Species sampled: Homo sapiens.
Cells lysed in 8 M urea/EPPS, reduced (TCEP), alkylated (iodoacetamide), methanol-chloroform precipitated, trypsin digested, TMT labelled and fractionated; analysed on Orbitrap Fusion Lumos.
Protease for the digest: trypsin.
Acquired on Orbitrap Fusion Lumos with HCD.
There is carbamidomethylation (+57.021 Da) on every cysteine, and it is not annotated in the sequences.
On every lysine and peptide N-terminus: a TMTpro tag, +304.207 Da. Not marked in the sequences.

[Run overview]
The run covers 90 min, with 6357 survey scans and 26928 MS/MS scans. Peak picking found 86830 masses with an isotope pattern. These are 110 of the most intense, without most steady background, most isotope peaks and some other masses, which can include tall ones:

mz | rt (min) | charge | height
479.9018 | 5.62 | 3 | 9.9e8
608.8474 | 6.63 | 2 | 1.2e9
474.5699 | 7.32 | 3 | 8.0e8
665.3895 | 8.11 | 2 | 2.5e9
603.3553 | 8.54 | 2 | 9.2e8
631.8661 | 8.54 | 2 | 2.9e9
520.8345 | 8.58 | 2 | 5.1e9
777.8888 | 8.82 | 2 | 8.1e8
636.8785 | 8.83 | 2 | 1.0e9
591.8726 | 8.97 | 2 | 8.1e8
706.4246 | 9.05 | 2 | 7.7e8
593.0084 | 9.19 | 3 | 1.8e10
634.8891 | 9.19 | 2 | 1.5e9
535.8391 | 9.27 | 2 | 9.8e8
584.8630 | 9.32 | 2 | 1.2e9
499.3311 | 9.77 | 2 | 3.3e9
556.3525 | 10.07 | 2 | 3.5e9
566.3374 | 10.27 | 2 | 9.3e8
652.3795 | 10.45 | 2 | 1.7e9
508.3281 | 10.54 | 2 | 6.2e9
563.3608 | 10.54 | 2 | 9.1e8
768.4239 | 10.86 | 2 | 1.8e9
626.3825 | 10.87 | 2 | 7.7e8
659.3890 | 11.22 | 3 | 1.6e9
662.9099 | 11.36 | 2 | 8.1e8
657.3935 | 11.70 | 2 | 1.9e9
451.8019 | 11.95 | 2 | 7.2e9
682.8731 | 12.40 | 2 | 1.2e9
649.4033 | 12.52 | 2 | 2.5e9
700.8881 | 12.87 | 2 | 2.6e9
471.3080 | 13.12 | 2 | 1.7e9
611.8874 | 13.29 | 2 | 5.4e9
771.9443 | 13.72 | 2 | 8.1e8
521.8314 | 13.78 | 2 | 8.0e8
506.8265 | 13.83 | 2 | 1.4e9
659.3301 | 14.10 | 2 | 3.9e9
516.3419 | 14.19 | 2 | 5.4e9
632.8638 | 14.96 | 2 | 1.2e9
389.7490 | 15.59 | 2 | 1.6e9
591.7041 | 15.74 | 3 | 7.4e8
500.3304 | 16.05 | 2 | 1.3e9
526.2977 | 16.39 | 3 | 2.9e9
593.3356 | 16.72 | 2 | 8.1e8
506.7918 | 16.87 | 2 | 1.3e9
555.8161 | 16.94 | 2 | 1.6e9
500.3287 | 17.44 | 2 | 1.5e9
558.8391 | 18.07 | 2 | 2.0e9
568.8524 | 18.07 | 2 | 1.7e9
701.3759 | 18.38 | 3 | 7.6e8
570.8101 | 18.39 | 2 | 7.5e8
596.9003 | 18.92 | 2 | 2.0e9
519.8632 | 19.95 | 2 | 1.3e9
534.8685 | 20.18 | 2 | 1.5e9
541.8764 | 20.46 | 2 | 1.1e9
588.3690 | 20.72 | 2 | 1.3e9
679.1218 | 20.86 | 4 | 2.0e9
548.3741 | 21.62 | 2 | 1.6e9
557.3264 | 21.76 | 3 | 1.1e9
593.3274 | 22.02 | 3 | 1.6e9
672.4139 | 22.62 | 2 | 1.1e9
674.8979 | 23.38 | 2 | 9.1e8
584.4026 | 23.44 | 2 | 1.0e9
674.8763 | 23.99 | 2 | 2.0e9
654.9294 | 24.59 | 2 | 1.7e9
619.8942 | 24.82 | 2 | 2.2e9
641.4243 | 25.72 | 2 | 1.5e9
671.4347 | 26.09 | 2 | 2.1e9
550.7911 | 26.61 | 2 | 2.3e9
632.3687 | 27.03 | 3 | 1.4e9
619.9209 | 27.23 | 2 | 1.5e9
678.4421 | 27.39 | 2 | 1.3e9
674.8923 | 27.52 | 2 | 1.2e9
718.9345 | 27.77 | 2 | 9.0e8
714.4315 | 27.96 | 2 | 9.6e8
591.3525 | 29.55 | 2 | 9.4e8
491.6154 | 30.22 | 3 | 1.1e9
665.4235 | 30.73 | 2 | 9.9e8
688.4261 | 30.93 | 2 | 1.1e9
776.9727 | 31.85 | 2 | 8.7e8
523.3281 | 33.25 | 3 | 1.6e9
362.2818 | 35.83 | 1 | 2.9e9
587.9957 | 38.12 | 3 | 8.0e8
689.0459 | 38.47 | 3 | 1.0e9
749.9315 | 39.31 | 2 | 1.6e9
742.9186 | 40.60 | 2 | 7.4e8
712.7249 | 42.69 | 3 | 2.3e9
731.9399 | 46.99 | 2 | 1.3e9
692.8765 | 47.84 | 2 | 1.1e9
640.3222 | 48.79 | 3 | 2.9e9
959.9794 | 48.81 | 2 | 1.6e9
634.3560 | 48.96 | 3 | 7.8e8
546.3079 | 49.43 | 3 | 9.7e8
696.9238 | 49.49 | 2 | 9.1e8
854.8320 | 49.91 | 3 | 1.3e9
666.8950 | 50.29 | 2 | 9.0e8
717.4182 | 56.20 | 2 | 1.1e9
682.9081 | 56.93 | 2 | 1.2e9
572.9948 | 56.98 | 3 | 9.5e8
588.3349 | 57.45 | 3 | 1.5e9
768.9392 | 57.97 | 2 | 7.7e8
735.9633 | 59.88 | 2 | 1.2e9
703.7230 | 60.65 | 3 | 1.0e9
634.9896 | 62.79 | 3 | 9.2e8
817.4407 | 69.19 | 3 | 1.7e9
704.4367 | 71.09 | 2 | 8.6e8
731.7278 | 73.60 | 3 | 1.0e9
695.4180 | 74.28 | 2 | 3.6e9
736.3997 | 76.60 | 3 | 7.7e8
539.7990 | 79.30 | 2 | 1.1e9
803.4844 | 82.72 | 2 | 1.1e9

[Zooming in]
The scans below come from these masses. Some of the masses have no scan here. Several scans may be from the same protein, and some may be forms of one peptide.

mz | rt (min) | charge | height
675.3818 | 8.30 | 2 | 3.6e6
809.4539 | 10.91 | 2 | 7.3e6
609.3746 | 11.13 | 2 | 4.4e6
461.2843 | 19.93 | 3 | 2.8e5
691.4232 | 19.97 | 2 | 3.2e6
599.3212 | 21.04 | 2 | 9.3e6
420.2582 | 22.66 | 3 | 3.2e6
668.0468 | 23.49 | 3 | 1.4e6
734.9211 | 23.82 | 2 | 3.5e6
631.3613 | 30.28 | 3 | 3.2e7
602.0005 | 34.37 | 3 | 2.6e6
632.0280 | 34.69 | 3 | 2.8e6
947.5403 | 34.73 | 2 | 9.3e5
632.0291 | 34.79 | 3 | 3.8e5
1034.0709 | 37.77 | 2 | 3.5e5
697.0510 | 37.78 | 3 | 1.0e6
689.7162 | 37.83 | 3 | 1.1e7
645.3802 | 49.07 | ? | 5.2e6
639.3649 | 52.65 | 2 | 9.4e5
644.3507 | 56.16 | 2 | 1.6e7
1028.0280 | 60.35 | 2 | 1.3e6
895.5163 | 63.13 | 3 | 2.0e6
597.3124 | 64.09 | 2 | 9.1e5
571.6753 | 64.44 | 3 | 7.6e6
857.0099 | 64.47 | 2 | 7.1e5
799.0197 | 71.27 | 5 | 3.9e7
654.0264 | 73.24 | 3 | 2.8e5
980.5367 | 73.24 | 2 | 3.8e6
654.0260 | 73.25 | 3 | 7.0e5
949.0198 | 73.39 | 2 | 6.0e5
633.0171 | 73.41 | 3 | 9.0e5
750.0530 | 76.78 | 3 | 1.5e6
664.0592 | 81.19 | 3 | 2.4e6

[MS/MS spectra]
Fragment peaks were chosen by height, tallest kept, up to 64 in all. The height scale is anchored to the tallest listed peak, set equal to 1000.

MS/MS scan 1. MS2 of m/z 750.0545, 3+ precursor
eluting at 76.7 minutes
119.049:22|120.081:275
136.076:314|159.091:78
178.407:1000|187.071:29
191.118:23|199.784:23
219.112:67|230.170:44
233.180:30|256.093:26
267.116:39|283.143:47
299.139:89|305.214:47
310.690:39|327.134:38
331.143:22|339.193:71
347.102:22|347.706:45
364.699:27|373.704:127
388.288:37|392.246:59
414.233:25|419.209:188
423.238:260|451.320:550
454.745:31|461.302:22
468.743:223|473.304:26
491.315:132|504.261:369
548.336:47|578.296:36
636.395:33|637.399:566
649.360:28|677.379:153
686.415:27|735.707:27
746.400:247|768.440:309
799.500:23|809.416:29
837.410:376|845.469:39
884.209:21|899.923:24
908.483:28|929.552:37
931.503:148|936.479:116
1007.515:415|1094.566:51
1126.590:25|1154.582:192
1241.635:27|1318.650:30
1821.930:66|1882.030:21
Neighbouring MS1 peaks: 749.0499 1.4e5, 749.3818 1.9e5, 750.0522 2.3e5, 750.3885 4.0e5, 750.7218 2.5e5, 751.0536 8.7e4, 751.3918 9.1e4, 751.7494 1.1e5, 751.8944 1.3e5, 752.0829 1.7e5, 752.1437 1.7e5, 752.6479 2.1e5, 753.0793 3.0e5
Peak labels: 451.320 [y1+ +K]; 637.399 [y2+ +W]; 768.440 [y3+ +M]; 931.503 [y4+ +Y]; 1094.566 [y5+ +Y]; 1241.635 [y6+ +F]; 392.246 [b1+ +S]; 491.315 [b2+ +V]; 548.336 [b3+ +G]; 677.379 [b4+ +E]; 837.410 [b5+ +C]; 936.479 [b6+ +V]; 1007.515 [b7+ +A]; 1154.582 [b8+ +F]; 310.690 [y2-NH3++]; 473.304 [b2-H2O+]; 809.416 [a5+]; 908.483 [a6+]; 1126.590 [a8+]; 187.071 [internal GE]; 191.118 [internal AF-CO]; 219.112 [internal AF]; 299.139 [internal YY-CO]; 327.134 [internal YY]; 331.143 [internal CVA]; 347.102 [internal GEC]; 120.081 [immonium F]; 136.076 [immonium Y]; 159.091 [immonium W]; 305.214 [intact tag]
First choice: SVGECVAFYYMWK
Confidence: confident
Source protein: Mesoderm induction early response protein 1 (MIER1, Q8N108)

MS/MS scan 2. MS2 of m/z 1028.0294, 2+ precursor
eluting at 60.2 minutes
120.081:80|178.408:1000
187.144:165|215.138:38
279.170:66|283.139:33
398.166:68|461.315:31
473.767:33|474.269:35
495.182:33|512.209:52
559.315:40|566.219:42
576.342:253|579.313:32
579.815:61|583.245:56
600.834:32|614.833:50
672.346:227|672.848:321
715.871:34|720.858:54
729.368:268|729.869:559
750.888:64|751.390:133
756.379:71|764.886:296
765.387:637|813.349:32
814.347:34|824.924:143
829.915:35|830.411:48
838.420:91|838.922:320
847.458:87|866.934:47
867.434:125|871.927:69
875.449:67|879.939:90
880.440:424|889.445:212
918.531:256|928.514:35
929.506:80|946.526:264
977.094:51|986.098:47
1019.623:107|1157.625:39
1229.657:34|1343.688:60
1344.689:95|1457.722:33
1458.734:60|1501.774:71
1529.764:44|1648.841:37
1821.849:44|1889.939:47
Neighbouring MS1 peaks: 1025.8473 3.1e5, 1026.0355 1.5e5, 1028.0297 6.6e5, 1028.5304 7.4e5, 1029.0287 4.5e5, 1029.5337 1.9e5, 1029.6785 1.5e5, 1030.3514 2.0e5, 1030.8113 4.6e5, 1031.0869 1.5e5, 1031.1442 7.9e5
Peak labels: 279.170 [y2+ +LF]; 461.315 [b1+ +R]; 576.342 [b2+ +D]; 847.458 [b5+ +PSS]; 946.526 [b6+ +V]; 1157.625 [b8+ +PN]; 579.313 [b8++]; 614.833 [b9++ +A]; 1343.688 [b10+ +D]; 672.346 [b10++]; 1457.722 [b11+ +N]; 729.368 [b11++]; 764.886 [b12++ +A]; 838.420 [b13++ +F]; 559.315 [b2-NH3+]; 928.514 [b6-H2O+]; 929.506 [b6-NH3+]; 720.858 [b11-NH3++]; 756.379 [b12-NH3++]; 829.915 [b13-NH3++]; 879.939 [b14-H2O++]; 918.531 [a6+]; 283.139 [internal PNA]; 398.166 [internal PNAD]; 512.209 [internal PNADN]; 583.245 [internal PNADNA]; 120.081 [immonium F]; 672.848 [b10++ 13C]; 830.411 [b13-NH3++ 13C]; 1344.689 [b10+ 13C]
First choice: RDPSSVPNADNAFTLF
Confidence: confident
Source protein: Conserved oligomeric Golgi complex subunit 3 (COG3, Q96JB2)

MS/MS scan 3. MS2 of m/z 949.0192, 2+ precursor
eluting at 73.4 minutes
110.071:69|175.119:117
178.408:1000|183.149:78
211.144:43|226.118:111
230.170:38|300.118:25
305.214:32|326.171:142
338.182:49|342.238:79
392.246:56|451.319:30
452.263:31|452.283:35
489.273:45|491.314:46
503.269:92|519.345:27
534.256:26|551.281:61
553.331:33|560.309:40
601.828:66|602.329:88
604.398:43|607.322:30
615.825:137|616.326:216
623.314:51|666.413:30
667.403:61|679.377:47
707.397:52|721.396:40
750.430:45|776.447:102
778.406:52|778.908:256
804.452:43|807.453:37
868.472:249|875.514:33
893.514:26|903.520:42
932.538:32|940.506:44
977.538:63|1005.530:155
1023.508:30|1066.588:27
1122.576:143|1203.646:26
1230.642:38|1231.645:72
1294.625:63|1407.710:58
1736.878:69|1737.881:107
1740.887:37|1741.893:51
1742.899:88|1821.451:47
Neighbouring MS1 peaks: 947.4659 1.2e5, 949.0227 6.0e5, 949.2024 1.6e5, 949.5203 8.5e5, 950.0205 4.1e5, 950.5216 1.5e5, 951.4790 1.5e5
Peak labels: 342.238 [y3+ +PLL]; 667.403 [y6+ +PID]; 452.283 [b1+ +F]; 553.331 [b2+ +T]; 666.413 [b3+ +I]; 868.472 [b5+ +SD]; 1005.530 [b6+ +H]; 1230.642 [b8+ +PQ]; 615.825 [b8++]; 778.406 [b11++ +PID]; 977.538 [a6+]; 940.506 [precursor-NH3++]; 326.171 [internal PID]; 551.281 [internal PQPID]; 110.071 [immonium H]; 305.214 [intact tag]
First choice: FTISDHPQPIDPLL
Confidence: confident
Source protein: Cullin-associated NEDD8-dissociated protein 1 (CAND1, Q86VP6)

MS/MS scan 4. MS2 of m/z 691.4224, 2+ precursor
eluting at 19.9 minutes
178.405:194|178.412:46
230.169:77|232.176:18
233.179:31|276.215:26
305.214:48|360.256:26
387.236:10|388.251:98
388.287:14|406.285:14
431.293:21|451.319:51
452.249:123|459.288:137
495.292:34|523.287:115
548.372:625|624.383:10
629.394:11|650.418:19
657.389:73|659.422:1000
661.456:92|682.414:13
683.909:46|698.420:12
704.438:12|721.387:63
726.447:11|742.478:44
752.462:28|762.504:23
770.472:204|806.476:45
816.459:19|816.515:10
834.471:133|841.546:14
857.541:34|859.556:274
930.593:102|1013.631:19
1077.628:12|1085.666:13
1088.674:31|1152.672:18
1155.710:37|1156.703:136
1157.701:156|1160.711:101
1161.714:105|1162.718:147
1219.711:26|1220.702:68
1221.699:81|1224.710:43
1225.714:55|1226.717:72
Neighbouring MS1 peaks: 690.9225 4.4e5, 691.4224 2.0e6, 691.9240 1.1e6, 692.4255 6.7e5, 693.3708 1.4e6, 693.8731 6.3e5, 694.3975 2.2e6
Peak labels: 451.319 [y1+ +K]; 548.372 [y2+ +P]; 661.456 [y3+ +L]; 762.504 [y4+ +T]; 859.556 [y5+ +P]; 930.593 [y6+ +A]; 452.249 [b1+ +M(ox)]; 523.287 [b2+ +A]; 721.387 [b4+ +PT]; 834.471 [b5+ +L]; 841.546 [y5-H2O+]; 459.288 [b2-CH4SO+]; 657.389 [b4-CH4SO+]; 770.472 [b5-CH4SO+]; 816.459 [b5-H2O+]; 495.292 [a2+]; 806.476 [a5+]; 659.422 [precursor-CH4SO++]; 682.414 [precursor-H2O++]; 305.214 [intact tag]
First choice: M(ox)APTLPK
Confidence: confident
Source protein: NGFI-A-binding protein 1 (NAB1, Q13506)

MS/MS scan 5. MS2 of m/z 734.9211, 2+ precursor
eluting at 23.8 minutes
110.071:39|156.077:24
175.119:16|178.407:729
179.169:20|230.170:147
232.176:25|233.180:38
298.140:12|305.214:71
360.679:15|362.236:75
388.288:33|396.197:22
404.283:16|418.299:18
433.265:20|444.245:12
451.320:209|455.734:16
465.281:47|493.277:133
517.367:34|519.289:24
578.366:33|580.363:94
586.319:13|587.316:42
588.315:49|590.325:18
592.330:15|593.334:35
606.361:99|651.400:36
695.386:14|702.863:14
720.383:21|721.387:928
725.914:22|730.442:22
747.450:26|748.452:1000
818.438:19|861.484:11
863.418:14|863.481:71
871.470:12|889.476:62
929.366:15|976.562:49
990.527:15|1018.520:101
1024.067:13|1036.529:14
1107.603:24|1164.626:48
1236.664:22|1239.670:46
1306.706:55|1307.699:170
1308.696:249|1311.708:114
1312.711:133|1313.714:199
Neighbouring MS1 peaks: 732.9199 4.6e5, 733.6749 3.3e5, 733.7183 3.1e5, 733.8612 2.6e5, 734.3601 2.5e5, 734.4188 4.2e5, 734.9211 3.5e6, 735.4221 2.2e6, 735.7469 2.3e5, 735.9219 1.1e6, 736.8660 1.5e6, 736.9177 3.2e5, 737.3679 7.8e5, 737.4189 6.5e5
Peak labels: 451.320 [y1+ +K]; 580.363 [y2+ +E]; 651.400 [y3+ +A]; 748.452 [y4+ +P]; 863.481 [y5+ +D]; 976.562 [y6+ +L]; 1107.603 [y7+ +M]; 362.236 [b1+ +G]; 493.277 [b2+ +M]; 606.361 [b3+ +L]; 721.387 [b4+ +D]; 818.438 [b5+ +P]; 889.476 [b6+ +A]; 1018.520 [b7+ +E]; 730.442 [y4-H2O+]; 871.470 [b6-H2O+]; 465.281 [a2+]; 578.366 [a3+]; 861.484 [a6+]; 990.527 [a7+]; 725.914 [precursor-H2O++]; 298.140 [internal PAE]; 305.214 [intact tag]
First choice: GMLDPAEK
Confidence: confident
Source protein: Peroxiredoxin-6 (PRDX6, P30041)

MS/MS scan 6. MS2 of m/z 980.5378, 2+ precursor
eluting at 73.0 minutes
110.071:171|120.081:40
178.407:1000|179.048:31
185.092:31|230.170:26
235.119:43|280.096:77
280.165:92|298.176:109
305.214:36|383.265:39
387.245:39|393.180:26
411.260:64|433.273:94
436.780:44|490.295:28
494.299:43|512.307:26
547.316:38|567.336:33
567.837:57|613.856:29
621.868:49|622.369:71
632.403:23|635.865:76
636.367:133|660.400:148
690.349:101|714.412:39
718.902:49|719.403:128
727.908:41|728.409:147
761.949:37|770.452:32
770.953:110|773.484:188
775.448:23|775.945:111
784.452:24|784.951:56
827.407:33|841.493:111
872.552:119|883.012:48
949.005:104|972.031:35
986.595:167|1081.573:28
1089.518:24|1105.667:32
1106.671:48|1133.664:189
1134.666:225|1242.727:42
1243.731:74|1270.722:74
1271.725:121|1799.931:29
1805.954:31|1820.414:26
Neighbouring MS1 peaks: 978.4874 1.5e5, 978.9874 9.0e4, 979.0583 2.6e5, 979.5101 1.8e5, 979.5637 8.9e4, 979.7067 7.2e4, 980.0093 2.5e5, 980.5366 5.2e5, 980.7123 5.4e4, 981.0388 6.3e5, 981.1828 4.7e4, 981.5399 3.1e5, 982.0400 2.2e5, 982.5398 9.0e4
Peak labels: 179.048 [y1+ +C]; 280.096 [y2+ +T]; 393.180 [y3+ +L]; 690.349 [y6+ +PSI]; 827.407 [y7+ +H]; 433.273 [b1+ +Q]; 490.295 [b2+ +G]; 547.316 [b3+ +G]; 660.400 [b4+ +L]; 773.484 [b5+ +L]; 872.552 [b6+ +V]; 986.595 [b7+ +N]; 1133.664 [b8+ +F]; 1270.722 [b9+ +H]; 635.865 [b9++]; 727.908 [b11++ +PS]; 784.452 [b12++ +I]; 718.902 [b11-H2O++]; 775.448 [b12-H2O++]; 632.403 [a4+]; 1105.667 [a8+]; 1242.727 [a9+]; 972.031 [precursor-NH3++]; 280.165 [internal PSI-H2O]; 298.176 [internal PSI]; 383.265 [internal GLLV]; 411.260 [internal PSIL]; 512.307 [internal PSILT]; 110.071 [immonium H]; 120.081 [immonium F]; 305.214 [intact tag]; 1134.666 [b8+ 13C]
First choice: QGGLLVNFHPSILTC
Confidence: confident
Source protein: Cullin-associated NEDD8-dissociated protein 1 (CAND1, Q86VP6)

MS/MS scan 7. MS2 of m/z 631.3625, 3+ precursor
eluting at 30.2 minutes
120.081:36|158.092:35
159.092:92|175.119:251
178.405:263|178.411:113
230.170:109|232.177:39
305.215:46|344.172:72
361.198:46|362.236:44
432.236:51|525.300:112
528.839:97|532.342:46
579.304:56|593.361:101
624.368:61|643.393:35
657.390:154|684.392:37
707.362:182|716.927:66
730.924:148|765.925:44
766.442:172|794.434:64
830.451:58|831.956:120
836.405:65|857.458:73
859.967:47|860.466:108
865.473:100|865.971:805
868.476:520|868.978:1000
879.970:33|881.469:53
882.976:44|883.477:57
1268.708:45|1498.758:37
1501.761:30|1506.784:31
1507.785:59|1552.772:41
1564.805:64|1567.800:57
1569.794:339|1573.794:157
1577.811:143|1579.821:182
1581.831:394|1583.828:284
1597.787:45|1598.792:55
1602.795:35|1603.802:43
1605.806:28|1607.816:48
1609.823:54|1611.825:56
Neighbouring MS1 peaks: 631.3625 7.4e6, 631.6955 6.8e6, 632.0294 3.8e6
Peak labels: 175.119 [y1+ +R]; 361.198 [y2+ +W]; 432.236 [y3+ +A]; 579.304 [y4+ +F]; 707.362 [y5+ +Q]; 836.405 [y6+ +E]; 1268.708 [y7+ +K]; 684.392 [y8++ +V]; 765.925 [y9++ +Y]; 362.236 [b1+ +G]; 525.300 [b2+ +Y]; 624.368 [b3+ +V]; 528.839 [b4++ +K]; 593.361 [b5++ +E]; 657.390 [b6++ +Q]; 730.924 [b7++ +F]; 766.442 [b8++ +A]; 158.092 [y1-NH3+]; 344.172 [y2-NH3+]; 120.081 [immonium F]; 159.092 [immonium W]; 305.215 [intact tag]
First choice: GYVKEQFAWR
Confidence: confident
Source protein: Small ribosomal subunit protein eS10 (RPS10, P46783)

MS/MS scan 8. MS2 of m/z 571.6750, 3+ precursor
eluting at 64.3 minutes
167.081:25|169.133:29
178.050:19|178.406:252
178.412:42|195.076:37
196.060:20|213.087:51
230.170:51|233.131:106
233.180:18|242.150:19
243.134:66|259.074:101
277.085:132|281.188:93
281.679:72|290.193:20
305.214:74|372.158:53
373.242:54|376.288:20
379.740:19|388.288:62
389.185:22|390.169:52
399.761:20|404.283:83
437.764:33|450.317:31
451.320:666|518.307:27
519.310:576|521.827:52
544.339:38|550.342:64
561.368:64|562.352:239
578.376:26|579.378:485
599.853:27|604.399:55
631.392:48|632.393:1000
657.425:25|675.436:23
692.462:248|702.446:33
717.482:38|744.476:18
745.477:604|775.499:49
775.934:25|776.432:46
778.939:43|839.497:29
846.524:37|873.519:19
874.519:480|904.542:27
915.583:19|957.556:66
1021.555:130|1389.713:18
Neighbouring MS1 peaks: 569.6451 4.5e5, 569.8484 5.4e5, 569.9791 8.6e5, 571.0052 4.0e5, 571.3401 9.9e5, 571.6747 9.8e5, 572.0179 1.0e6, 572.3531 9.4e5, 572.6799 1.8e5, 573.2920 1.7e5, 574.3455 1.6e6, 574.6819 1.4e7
Peak labels: 451.320 [y1+ +K]; 579.378 [y2+ +Q]; 290.193 [y2++]; 692.462 [y3+ +L]; 839.497 [y4+ +M(ox)]; 404.283 [b1+ +V]; 519.310 [b2+ +D]; 632.393 [b3+ +I]; 745.477 [b4+ +L]; 874.519 [b5+ +E]; 1021.555 [b6+ +M(ox)]; 561.368 [y2-H2O+]; 562.352 [y2-NH3+]; 281.679 [y2-NH3++]; 675.436 [y3-NH3+]; 775.499 [y4-CH4SO+]; 904.542 [y5-CH4SO+]; 957.556 [b6-CH4SO+]; 376.288 [a1+]; 604.399 [a3+]; 717.482 [a4+]; 846.524 [a5+]; 550.342 [precursor-CH4SO+++]; 242.150 [internal LQ]; 243.134 [internal LE]; 259.074 [internal EM(ox)-H2O]; 277.085 [internal EM(ox)]; 372.158 [internal LEM(ox)-H2O]; 389.185 [internal M(ox)LQ]; 390.169 [internal LEM(ox)]; 305.214 [intact tag]
First choice: VDILEM(ox)LQK
Confidence: confident
Source protein: Eukaryotic translation initiation factor 4E transporter (EIF4ENIF1, Q9NRA8)

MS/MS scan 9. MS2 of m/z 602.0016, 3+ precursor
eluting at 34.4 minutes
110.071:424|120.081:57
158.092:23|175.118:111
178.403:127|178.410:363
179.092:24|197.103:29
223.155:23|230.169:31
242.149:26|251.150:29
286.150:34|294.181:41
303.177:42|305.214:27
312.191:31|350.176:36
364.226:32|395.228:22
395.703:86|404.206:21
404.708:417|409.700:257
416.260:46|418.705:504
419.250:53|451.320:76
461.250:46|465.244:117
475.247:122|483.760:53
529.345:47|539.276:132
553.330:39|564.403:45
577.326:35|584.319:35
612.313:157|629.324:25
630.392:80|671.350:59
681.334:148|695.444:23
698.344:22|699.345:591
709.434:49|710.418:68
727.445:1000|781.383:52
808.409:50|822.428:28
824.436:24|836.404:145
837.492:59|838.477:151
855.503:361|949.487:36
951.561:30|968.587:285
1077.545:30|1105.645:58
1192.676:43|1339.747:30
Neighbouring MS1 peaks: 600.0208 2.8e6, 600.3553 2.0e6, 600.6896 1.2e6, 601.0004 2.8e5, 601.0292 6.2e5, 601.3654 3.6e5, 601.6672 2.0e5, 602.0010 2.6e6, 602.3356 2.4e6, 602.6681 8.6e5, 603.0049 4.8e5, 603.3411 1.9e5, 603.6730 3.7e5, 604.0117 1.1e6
Peak labels: 175.118 [y1+ +R]; 303.177 [y2+ +Q]; 416.260 [y3+ +L]; 529.345 [y4+ +L]; 630.392 [y5+ +T]; 727.445 [y6+ +P]; 364.226 [y6++]; 855.503 [y7+ +Q]; 968.587 [y8+ +L]; 1105.645 [y9+ +H]; 553.330 [y9++]; 1192.676 [y10+ +S]; 1339.747 [y11+ +F]; 465.244 [b1+ +C]; 612.313 [b2+ +F]; 699.345 [b3+ +S]; 836.404 [b4+ +H]; 418.705 [b4++]; 949.487 [b5+ +L]; 475.247 [b5++]; 1077.545 [b6+ +Q]; 539.276 [b6++]; 158.092 [y1-NH3+]; 286.150 [y2-NH3+]; 709.434 [y6-H2O+]; 710.418 [y6-NH3+]; 837.492 [y7-H2O+]; 838.477 [y7-NH3+]; 419.250 [y7-H2O++]; 951.561 [y8-NH3+]; 681.334 [b3-H2O+]; 409.700 [b4-H2O++]; 629.324 [b8-H2O++]; 584.319 [a2+]; 671.350 [a3+]; 808.409 [a4+]; 223.155 [internal HL-CO]; 242.149 [internal LQ]; 251.150 [internal HL]; 294.181 [internal PTL-H2O]; 312.191 [internal PTL]; 110.071 [immonium H]; 120.081 [immonium F]; 305.214 [intact tag]
First choice: CFSHLQPTLLQR
Confidence: confident
Source protein: PHD finger protein 13 (PHF13, Q86YI8)

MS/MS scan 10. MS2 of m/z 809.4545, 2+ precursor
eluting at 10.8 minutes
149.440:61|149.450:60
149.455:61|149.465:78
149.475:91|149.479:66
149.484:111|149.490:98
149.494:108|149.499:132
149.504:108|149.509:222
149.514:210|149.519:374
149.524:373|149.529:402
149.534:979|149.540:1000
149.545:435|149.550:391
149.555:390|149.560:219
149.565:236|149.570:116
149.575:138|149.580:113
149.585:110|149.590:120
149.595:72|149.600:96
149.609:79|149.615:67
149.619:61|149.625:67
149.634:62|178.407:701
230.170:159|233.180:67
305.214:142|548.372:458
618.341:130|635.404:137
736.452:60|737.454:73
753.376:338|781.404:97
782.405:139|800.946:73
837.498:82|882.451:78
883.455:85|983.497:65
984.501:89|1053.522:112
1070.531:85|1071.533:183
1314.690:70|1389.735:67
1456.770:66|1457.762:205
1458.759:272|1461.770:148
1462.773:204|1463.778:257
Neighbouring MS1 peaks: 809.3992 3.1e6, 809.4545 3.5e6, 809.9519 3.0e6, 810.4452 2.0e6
Peak labels: 548.372 [y2+ +PK]; 635.404 [y3+ +S]; 736.452 [y4+ +T]; 837.498 [y5+ +T]; 618.341 [b3+ +PSE]; 781.404 [b4+ +Y]; 882.451 [b5+ +T]; 983.497 [b6+ +T]; 1070.531 [b7+ +S]; 305.214 [intact tag]; 883.455 [b5+ 13C]
First choice: PSEYTTSPK
Confidence: likely
Source protein: Choline transporter-like protein 1 (SLC44A1, Q8WWI5), if the peptide is right

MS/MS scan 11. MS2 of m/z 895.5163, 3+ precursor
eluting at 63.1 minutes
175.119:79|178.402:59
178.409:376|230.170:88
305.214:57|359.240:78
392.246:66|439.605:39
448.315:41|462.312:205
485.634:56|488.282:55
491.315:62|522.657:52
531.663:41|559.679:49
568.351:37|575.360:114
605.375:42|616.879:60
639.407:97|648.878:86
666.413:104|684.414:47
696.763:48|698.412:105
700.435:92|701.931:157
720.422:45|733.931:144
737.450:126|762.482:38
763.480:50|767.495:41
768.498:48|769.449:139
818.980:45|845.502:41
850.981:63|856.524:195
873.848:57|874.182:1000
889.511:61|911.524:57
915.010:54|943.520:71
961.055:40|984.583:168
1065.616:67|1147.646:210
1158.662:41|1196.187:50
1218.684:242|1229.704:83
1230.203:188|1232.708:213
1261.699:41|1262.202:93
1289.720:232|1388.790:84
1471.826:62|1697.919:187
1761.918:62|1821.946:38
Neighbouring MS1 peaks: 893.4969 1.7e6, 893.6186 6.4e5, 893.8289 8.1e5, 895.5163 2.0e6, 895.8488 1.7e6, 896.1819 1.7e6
Peak labels: no ion series assigned
First choice: not identified

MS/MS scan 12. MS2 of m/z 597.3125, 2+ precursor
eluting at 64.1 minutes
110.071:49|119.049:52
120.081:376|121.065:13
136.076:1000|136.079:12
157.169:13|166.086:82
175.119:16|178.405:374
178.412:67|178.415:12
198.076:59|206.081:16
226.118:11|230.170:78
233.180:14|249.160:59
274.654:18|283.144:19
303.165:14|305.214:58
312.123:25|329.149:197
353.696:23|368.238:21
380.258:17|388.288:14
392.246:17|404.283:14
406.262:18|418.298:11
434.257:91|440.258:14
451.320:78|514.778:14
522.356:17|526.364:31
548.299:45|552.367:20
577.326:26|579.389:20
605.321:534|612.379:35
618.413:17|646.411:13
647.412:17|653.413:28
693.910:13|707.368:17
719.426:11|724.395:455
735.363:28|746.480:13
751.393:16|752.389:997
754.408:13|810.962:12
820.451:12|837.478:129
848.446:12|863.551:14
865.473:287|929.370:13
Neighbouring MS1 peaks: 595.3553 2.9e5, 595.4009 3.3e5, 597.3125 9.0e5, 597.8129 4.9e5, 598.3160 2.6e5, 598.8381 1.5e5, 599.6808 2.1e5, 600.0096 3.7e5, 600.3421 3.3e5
Peak labels: 166.086 [y1+ +F]; 329.149 [y2+ +Y]; 434.257 [b1+ +E]; 548.299 [b2+ +N]; 605.321 [b3+ +G]; 752.389 [b4+ +F]; 865.473 [b5+ +I]; 735.363 [b4-NH3+]; 848.446 [b5-NH3+]; 406.262 [a1+]; 577.326 [a3+]; 724.395 [a4+]; 837.478 [a5+]; 120.081 [immonium F]; 136.076 [immonium Y]; 305.214 [intact tag]
First choice: ENGFIYF
Confidence: confident
Source protein: BRO1 domain-containing protein BROX (BROX, Q5VW32)

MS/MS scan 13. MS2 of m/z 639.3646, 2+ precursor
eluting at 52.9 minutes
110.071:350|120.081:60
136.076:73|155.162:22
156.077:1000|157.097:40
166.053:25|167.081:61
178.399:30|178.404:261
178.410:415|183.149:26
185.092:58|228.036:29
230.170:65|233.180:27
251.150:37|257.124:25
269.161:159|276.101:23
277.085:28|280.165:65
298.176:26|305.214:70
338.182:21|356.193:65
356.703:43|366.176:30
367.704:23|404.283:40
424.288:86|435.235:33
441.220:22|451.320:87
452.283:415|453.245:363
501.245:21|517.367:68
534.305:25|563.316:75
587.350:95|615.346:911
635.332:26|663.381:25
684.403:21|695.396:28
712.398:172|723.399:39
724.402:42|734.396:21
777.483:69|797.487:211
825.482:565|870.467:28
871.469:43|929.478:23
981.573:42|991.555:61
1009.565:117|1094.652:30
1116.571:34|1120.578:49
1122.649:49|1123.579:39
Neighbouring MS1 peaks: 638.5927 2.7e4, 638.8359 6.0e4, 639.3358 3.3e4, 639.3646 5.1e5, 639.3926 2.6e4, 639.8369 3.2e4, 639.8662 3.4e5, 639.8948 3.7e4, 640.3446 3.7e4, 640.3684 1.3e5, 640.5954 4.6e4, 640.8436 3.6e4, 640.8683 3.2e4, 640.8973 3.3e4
Peak labels: 156.077 [y1+ +H]; 269.161 [y2+ +L]; 356.193 [y3+ +S]; 453.245 [y4+ +P]; 663.381 [y6+ +PI]; 452.283 [b1+ +F]; 615.346 [b2+ +Y]; 712.398 [b3+ +P]; 825.482 [b4+ +I]; 1009.565 [b6+ +PS]; 1122.649 [b7+ +L]; 251.150 [y2-H2O+]; 338.182 [y3-H2O+]; 435.235 [y4-H2O+]; 991.555 [b6-H2O+]; 424.288 [a1+]; 587.350 [a2+]; 684.403 [a3+]; 797.487 [a4+]; 981.573 [a6+]; 1094.652 [a7+]; 157.097 [internal PS-CO]; 167.081 [internal PS-H2O]; 185.092 [internal PS]; 280.165 [internal IPS-H2O]; 298.176 [internal IPS]; 110.071 [immonium H]; 120.081 [immonium F]; 136.076 [immonium Y]; 305.214 [intact tag]
First choice: FYPIPSLH
Confidence: confident
Source protein: STE20-like serine/threonine-protein kinase (SLK, Q9H2G2)

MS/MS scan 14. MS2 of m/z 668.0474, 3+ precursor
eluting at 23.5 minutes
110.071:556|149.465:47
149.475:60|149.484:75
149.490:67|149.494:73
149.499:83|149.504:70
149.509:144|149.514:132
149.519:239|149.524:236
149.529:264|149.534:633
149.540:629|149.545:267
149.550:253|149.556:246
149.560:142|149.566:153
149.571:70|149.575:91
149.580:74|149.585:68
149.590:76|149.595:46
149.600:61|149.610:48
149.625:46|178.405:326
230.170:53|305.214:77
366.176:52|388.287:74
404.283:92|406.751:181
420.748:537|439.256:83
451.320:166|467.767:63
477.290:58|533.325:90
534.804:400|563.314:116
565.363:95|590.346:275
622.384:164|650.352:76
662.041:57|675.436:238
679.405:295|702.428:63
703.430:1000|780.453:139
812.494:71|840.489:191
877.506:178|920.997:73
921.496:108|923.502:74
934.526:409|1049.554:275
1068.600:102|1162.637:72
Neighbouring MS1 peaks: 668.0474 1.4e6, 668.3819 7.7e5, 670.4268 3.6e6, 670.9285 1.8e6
Peak labels: 451.320 [y1+ +K]; 565.363 [y2+ +N]; 622.384 [y3+ +G]; 679.405 [y4+ +G]; 780.453 [y5+ +T]; 877.506 [y6+ +P]; 439.256 [y6++]; 934.526 [y7+ +G]; 467.767 [y7++]; 1049.554 [y8+ +N(deam)]; 1162.637 [y9+ +I]; 650.352 [y10++ +H]; 404.283 [b1+ +V]; 533.325 [b2+ +E]; 590.346 [b3+ +G]; 703.430 [b4+ +L]; 840.489 [b5+ +H]; 420.748 [b5++]; 477.290 [b6++ +I]; 1068.600 [b7+ +N(deam)]; 534.804 [b7++]; 563.314 [b8++ +G]; 675.436 [a4+]; 812.494 [a5+]; 662.041 [precursor-H2O+++]; 366.176 [internal HIN(deam)]; 110.071 [immonium H]; 305.214 [intact tag]
First choice: VEGLHIN(deam)GPTGGNK
Confidence: confident
Source protein: Mesoderm induction early response protein 1 (MIER1, Q8N108)

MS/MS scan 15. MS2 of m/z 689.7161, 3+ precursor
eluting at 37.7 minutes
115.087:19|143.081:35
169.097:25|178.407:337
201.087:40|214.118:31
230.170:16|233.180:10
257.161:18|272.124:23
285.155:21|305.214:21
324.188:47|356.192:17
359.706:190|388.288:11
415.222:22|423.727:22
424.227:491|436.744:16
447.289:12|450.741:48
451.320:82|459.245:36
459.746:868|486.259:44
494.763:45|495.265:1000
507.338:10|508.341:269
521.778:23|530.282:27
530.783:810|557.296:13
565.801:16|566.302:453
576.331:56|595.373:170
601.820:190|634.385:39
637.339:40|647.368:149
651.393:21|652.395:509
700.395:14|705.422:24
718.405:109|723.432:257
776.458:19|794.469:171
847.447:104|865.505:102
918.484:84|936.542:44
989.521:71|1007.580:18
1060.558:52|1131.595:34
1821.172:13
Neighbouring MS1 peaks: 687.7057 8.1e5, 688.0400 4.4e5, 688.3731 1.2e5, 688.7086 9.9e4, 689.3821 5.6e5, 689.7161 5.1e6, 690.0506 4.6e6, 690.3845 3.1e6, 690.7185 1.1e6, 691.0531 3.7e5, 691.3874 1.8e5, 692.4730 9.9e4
Peak labels: 451.320 [y1+ +K]; 508.341 [y2+ +G]; 595.373 [y3+ +S]; 652.395 [y4+ +G]; 723.432 [y5+ +A]; 794.469 [y6+ +A]; 865.505 [y7+ +A]; 936.542 [y8+ +A]; 1007.580 [y9+ +A]; 447.289 [b2+ +AA]; 576.331 [b3+ +E]; 647.368 [b4+ +A]; 718.405 [b5+ +A]; 847.447 [b6+ +E]; 918.484 [b7+ +A]; 989.521 [b8+ +A]; 1060.558 [b9+ +A]; 1131.595 [b10+ +A]; 634.385 [y4-H2O+]; 705.422 [y5-H2O+]; 776.458 [y6-H2O+]; 700.395 [b5-H2O+]; 214.118 [internal AAA]; 272.124 [internal AEA]; 285.155 [internal AAAA]; 305.214 [intact tag]
First choice: AAEAAEAAAAAAAAGSGK
Confidence: confident
Source protein: Zinc finger TRAF-type-containing protein 1 (ZFTRAF1, P0DTL6)

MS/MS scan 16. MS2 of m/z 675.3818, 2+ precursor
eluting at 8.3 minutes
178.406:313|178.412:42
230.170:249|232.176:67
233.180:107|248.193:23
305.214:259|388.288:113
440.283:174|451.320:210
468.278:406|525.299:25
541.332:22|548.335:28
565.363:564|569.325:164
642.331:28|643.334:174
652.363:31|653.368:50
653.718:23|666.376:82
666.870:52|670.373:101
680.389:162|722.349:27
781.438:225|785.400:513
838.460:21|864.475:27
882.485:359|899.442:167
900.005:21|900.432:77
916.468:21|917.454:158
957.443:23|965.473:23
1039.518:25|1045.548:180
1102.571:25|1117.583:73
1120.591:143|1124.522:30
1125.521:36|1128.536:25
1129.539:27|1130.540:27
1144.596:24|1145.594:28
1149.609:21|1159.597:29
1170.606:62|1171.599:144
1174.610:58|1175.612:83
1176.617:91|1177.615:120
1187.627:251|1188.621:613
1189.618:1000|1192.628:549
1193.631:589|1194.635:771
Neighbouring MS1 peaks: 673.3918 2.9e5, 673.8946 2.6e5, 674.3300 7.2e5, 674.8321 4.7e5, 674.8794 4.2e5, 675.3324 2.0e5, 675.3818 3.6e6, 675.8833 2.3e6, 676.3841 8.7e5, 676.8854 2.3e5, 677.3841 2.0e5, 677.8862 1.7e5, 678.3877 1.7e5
Peak labels: no ion series assigned
First choice: no peptide assigned

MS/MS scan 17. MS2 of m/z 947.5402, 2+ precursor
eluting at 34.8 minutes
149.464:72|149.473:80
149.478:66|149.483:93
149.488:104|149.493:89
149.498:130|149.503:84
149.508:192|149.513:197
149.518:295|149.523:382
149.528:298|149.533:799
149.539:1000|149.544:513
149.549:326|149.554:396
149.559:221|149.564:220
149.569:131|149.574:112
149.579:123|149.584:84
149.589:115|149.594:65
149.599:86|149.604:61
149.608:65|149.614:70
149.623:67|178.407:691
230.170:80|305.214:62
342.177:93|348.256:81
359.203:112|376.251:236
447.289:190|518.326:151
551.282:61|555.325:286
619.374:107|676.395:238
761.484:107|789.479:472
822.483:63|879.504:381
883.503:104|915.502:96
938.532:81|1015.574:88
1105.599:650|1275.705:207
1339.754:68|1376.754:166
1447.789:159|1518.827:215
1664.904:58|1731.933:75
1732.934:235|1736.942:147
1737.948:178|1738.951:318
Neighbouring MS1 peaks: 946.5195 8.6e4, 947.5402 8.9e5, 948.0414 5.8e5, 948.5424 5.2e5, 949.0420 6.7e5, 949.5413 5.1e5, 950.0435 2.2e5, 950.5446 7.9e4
Peak labels: 359.203 [y3+ +PSR]; 555.325 [y5+ +PV]; 822.483 [y8+ +PAV]; 879.504 [y9+ +G]; 1105.599 [y11+ +PE]; 1275.705 [y13+ +GL]; 1376.754 [y14+ +T]; 1447.789 [y15+ +A]; 1518.827 [y16+ +A]; 376.251 [b1+ +A]; 447.289 [b2+ +A]; 518.326 [b3+ +A]; 619.374 [b4+ +T]; 676.395 [b5+ +G]; 789.479 [b6+ +L]; 1015.574 [b8+ +PE]; 1339.754 [b12+]; 342.177 [y3-NH3+]; 348.256 [a1+]; 761.484 [a6+]; 938.532 [precursor-H2O++]; 551.282 [internal PEGPAV]; 305.214 [intact tag]
First choice: AAATGLPEGPAVPVPSR
Confidence: confident
Source protein: Zinc transporter ZIP11 (SLC39A11, Q8N1S5)

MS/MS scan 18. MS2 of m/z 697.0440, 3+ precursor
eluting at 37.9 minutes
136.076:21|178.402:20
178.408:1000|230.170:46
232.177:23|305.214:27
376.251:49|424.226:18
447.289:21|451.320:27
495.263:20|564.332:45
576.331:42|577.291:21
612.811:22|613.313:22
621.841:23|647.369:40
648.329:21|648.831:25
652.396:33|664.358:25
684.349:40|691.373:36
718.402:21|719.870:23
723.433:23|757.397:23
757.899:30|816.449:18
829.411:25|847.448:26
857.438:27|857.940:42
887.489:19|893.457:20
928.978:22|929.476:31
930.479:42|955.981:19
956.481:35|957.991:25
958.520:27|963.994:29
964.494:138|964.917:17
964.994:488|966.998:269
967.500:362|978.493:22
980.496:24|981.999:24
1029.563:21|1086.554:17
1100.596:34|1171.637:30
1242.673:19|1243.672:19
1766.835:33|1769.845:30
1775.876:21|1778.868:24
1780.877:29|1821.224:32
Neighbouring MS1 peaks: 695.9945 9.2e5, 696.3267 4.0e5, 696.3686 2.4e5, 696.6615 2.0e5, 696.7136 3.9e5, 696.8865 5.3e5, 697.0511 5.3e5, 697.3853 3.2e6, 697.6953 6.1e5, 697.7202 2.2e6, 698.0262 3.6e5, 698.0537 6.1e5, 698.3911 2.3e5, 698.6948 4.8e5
Peak labels: no ion series assigned
First choice: unknown

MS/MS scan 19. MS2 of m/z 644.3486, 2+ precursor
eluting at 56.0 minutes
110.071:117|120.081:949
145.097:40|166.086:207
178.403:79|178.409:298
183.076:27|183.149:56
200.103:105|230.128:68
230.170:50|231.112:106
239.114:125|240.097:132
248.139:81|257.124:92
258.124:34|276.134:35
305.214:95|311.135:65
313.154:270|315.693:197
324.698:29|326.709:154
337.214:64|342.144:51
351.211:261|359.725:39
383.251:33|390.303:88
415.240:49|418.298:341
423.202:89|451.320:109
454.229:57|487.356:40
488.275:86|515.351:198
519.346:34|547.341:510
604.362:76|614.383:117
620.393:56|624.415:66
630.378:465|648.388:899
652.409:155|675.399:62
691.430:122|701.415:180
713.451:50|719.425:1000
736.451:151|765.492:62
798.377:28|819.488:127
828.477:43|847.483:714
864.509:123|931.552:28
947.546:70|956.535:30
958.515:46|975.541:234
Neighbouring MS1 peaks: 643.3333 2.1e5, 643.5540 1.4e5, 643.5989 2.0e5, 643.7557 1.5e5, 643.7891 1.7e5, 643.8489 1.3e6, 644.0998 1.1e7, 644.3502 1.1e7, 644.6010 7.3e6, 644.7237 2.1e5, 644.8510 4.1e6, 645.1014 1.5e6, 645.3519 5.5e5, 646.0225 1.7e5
Peak labels: 166.086 [y1+ +F]; 313.154 [y2+ +F]; 418.298 [b1+ +I]; 547.341 [b2+ +E]; 648.388 [b3+ +T]; 719.425 [b4+ +A]; 847.483 [b5+ +Q]; 975.541 [b6+ +Q]; 423.202 [y3-H2O+]; 630.378 [b3-H2O+]; 701.415 [b4-H2O+]; 958.515 [b6-NH3+]; 390.303 [a1+]; 519.346 [a2+]; 620.393 [a3+]; 691.430 [a4+]; 819.488 [a5+]; 947.546 [a6+]; 200.103 [internal AQ]; 248.139 [internal QF-CO]; 257.124 [internal QQ]; 276.134 [internal QF]; 120.081 [immonium F]; 305.214 [intact tag]
First choice: IETAQQFF
Confidence: confident
Source protein: Conserved oligomeric Golgi complex subunit 3 (COG3, Q96JB2)

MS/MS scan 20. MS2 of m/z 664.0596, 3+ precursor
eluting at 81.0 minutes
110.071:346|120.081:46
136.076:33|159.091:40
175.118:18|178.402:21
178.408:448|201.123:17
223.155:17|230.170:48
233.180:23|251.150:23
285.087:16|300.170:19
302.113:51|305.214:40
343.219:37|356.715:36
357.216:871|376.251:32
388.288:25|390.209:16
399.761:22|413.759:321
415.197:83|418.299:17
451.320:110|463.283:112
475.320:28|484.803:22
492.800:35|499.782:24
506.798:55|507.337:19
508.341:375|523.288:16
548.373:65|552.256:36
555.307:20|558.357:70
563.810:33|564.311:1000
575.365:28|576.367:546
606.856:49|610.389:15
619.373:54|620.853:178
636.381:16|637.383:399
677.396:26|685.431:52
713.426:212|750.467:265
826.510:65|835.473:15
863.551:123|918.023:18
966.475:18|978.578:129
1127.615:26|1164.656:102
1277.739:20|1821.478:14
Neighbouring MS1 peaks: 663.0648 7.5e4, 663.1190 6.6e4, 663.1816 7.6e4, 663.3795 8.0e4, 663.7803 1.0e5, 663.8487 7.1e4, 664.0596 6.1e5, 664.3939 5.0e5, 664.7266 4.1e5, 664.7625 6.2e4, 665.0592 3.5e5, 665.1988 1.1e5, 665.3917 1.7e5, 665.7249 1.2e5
Peak labels: 451.320 [y1+ +K]; 508.341 [y2+ +G]; 637.383 [y3+ +E]; 750.467 [y4+ +L]; 863.551 [y5+ +L]; 978.578 [y6+ +D]; 1164.656 [y7+ +W]; 1277.739 [y8+ +L]; 376.251 [b1+ +A]; 463.283 [b2+ +S]; 576.367 [b3+ +I]; 713.426 [b4+ +H]; 357.216 [b4++]; 826.510 [b5+ +L]; 413.759 [b5++]; 506.798 [b6++ +W]; 1127.615 [b7+ +D]; 564.311 [b7++]; 620.853 [b8++ +L]; 677.396 [b9++ +L]; 619.373 [y3-H2O+]; 558.357 [b3-H2O+]; 555.307 [b7-H2O++]; 548.373 [a3+]; 685.431 [a4+]; 201.123 [internal SI]; 223.155 [internal IH-CO]; 251.150 [internal IH]; 300.170 [internal LW]; 302.113 [internal WD]; 415.197 [internal LWD]; 552.256 [internal HLWD]; 110.071 [immonium H]; 159.091 [immonium W]; 305.214 [intact tag]
First choice: ASIHLWDLLEGK
Confidence: confident
Source protein: Caprin-1 (CAPRIN1, Q14444)

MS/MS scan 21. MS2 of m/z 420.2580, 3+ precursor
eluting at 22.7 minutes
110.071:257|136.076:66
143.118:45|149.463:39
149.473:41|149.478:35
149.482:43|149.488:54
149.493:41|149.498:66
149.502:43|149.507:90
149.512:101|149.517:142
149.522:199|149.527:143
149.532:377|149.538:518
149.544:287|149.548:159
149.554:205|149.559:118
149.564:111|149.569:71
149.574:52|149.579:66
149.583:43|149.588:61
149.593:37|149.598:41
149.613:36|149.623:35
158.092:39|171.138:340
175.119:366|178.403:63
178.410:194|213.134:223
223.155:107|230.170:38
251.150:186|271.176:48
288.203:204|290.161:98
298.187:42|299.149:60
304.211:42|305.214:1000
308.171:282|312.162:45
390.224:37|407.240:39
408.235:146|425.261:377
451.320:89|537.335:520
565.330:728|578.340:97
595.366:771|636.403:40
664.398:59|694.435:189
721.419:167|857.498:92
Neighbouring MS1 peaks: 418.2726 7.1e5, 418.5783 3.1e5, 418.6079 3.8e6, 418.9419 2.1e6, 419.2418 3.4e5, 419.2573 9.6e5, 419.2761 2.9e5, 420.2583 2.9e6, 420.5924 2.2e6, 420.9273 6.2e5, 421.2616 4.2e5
Peak labels: 175.119 [y1+ +R]; 288.203 [y2+ +L]; 425.261 [y3+ +H]; 213.134 [y3++]; 595.366 [y5+ +GI]; 298.187 [y5++]; 694.435 [y6+ +V]; 857.498 [y7+ +Y]; 565.330 [b2+ +PY]; 664.398 [b3+ +V]; 721.419 [b4+ +G]; 158.092 [y1-NH3+]; 271.176 [y2-NH3+]; 408.235 [y3-NH3+]; 578.340 [y5-NH3+]; 537.335 [a2+]; 636.403 [a3+]; 223.155 [internal IH-CO]; 251.150 [internal IH]; 308.171 [internal GIH]; 407.240 [internal VGIH]; 110.071 [immonium H]; 136.076 [immonium Y]; 305.214 [intact tag]
First choice: PYVGIHLR
Confidence: confident
Source protein: GDP-fucose protein O-fucosyltransferase 1 (POFUT1, Q9H488)

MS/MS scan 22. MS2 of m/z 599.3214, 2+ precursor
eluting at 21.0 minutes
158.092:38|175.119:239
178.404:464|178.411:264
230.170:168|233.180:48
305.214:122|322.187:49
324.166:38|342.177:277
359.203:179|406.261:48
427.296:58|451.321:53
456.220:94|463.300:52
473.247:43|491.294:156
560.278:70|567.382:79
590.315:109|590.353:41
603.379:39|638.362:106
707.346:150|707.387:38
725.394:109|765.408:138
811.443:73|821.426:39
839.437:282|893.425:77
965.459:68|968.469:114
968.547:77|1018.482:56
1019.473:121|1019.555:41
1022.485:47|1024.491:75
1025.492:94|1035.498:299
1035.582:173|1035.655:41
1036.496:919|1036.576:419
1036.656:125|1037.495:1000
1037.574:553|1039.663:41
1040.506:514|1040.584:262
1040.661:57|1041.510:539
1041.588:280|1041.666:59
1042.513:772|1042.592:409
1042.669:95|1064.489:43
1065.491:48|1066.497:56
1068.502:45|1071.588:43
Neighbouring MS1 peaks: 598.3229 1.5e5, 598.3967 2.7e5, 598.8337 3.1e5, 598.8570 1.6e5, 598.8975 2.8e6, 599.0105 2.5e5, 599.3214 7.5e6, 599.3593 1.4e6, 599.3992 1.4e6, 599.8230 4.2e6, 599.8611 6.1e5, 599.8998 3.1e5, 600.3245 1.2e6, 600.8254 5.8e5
Peak labels: 175.119 [y1+ +R]; 359.203 [y3+ +PS]; 473.247 [y4+ +N]; 560.278 [y5+ +S]; 707.346 [y6+ +F]; 491.294 [b1+ +W]; 638.362 [b2+ +F]; 725.394 [b3+ +S]; 839.437 [b4+ +N]; 158.092 [y1-NH3+]; 342.177 [y3-NH3+]; 456.220 [y4-NH3+]; 707.387 [b3-H2O+]; 821.426 [b4-H2O+]; 463.300 [a1+]; 811.443 [a4+]; 590.315 [precursor-H2O++]; 305.214 [intact tag]
First choice: WFSNPSR
Confidence: confident
Source protein: Eukaryotic translation initiation factor 4E transporter (EIF4ENIF1, Q9NRA8)

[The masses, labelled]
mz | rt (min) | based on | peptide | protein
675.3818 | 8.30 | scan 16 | not assigned | -
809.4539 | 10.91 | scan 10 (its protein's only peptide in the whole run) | PSEYTTSPK (uncertain) | SLC44A1, if the peptide is right (rests on one peptide)
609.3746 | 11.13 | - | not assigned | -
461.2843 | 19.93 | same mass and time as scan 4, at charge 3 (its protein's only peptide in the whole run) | M(ox)APTLPK | NAB1 (rests on one peptide)
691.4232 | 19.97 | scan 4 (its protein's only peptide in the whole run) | M(ox)APTLPK | NAB1 (rests on one peptide)
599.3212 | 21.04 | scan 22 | WFSNPSR | EIF4ENIF1
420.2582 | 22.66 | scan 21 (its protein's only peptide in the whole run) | PYVGIHLR | POFUT1 (rests on one peptide)
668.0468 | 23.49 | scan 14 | VEGLHIN(deam)GPTGGNK | MIER1
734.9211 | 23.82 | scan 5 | GMLDPAEK | PRDX6
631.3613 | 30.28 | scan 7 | GYVKEQFAWR | RPS10
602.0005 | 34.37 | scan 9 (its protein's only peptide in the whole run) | CFSHLQPTLLQR | PHF13 (rests on one peptide)
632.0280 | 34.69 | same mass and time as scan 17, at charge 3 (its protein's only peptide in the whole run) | AAATGLPEGPAVPVPSR | SLC39A11 (rests on one peptide)
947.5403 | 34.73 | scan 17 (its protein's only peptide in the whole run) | AAATGLPEGPAVPVPSR | SLC39A11 (rests on one peptide)
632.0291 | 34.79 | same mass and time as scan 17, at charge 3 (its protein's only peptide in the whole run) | AAATGLPEGPAVPVPSR | SLC39A11 (rests on one peptide)
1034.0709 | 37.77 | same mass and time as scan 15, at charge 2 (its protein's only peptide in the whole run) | AAEAAEAAAAAAAAGSGK | ZFTRAF1 (rests on one peptide)
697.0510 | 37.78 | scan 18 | not assigned | -
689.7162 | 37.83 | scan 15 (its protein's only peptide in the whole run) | AAEAAEAAAAAAAAGSGK | ZFTRAF1 (rests on one peptide)
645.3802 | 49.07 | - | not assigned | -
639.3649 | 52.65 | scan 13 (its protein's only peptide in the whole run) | FYPIPSLH | SLK (rests on one peptide)
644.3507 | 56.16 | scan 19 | IETAQQFF | COG3
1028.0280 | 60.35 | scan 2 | RDPSSVPNADNAFTLF | COG3
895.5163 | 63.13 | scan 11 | not assigned | -
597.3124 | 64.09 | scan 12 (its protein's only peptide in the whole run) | ENGFIYF | BROX (rests on one peptide)
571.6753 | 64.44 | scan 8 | VDILEM(ox)LQK | EIF4ENIF1
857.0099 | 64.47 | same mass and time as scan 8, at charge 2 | VDILEM(ox)LQK | EIF4ENIF1
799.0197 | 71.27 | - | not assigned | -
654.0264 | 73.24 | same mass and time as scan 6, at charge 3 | QGGLLVNFHPSILTC | CAND1
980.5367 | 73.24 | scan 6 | QGGLLVNFHPSILTC | CAND1
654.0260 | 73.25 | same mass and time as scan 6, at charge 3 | QGGLLVNFHPSILTC | CAND1
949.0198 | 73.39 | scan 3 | FTISDHPQPIDPLL | CAND1
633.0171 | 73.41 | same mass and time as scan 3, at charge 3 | FTISDHPQPIDPLL | CAND1
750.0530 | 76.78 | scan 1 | SVGECVAFYYMWK | MIER1
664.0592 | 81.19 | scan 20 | ASIHLWDLLEGK | CAPRIN1

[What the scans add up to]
- Scans 1 and 14: 2 peptides of Mesoderm induction early response protein 1 (MIER1, Q8N108). These scans cover residues 319-331 and 421-434 of its 512 residues.
- Scans 2 and 19: 2 peptides of Conserved oligomeric Golgi complex subunit 3 (COG3, Q96JB2). These scans cover residues 102-109 and 281-296 of its 828 residues.
- Scans 3 and 6: 2 peptides of Cullin-associated NEDD8-dissociated protein 1 (CAND1, Q86VP6). These scans cover residues 165-179 and 991-1004 of its 1230 residues.
- Scans 8 and 22: 2 peptides of Eukaryotic translation initiation factor 4E transporter (EIF4ENIF1, Q9NRA8). These scans cover residues 340-346 and 396-404 of its 985 residues.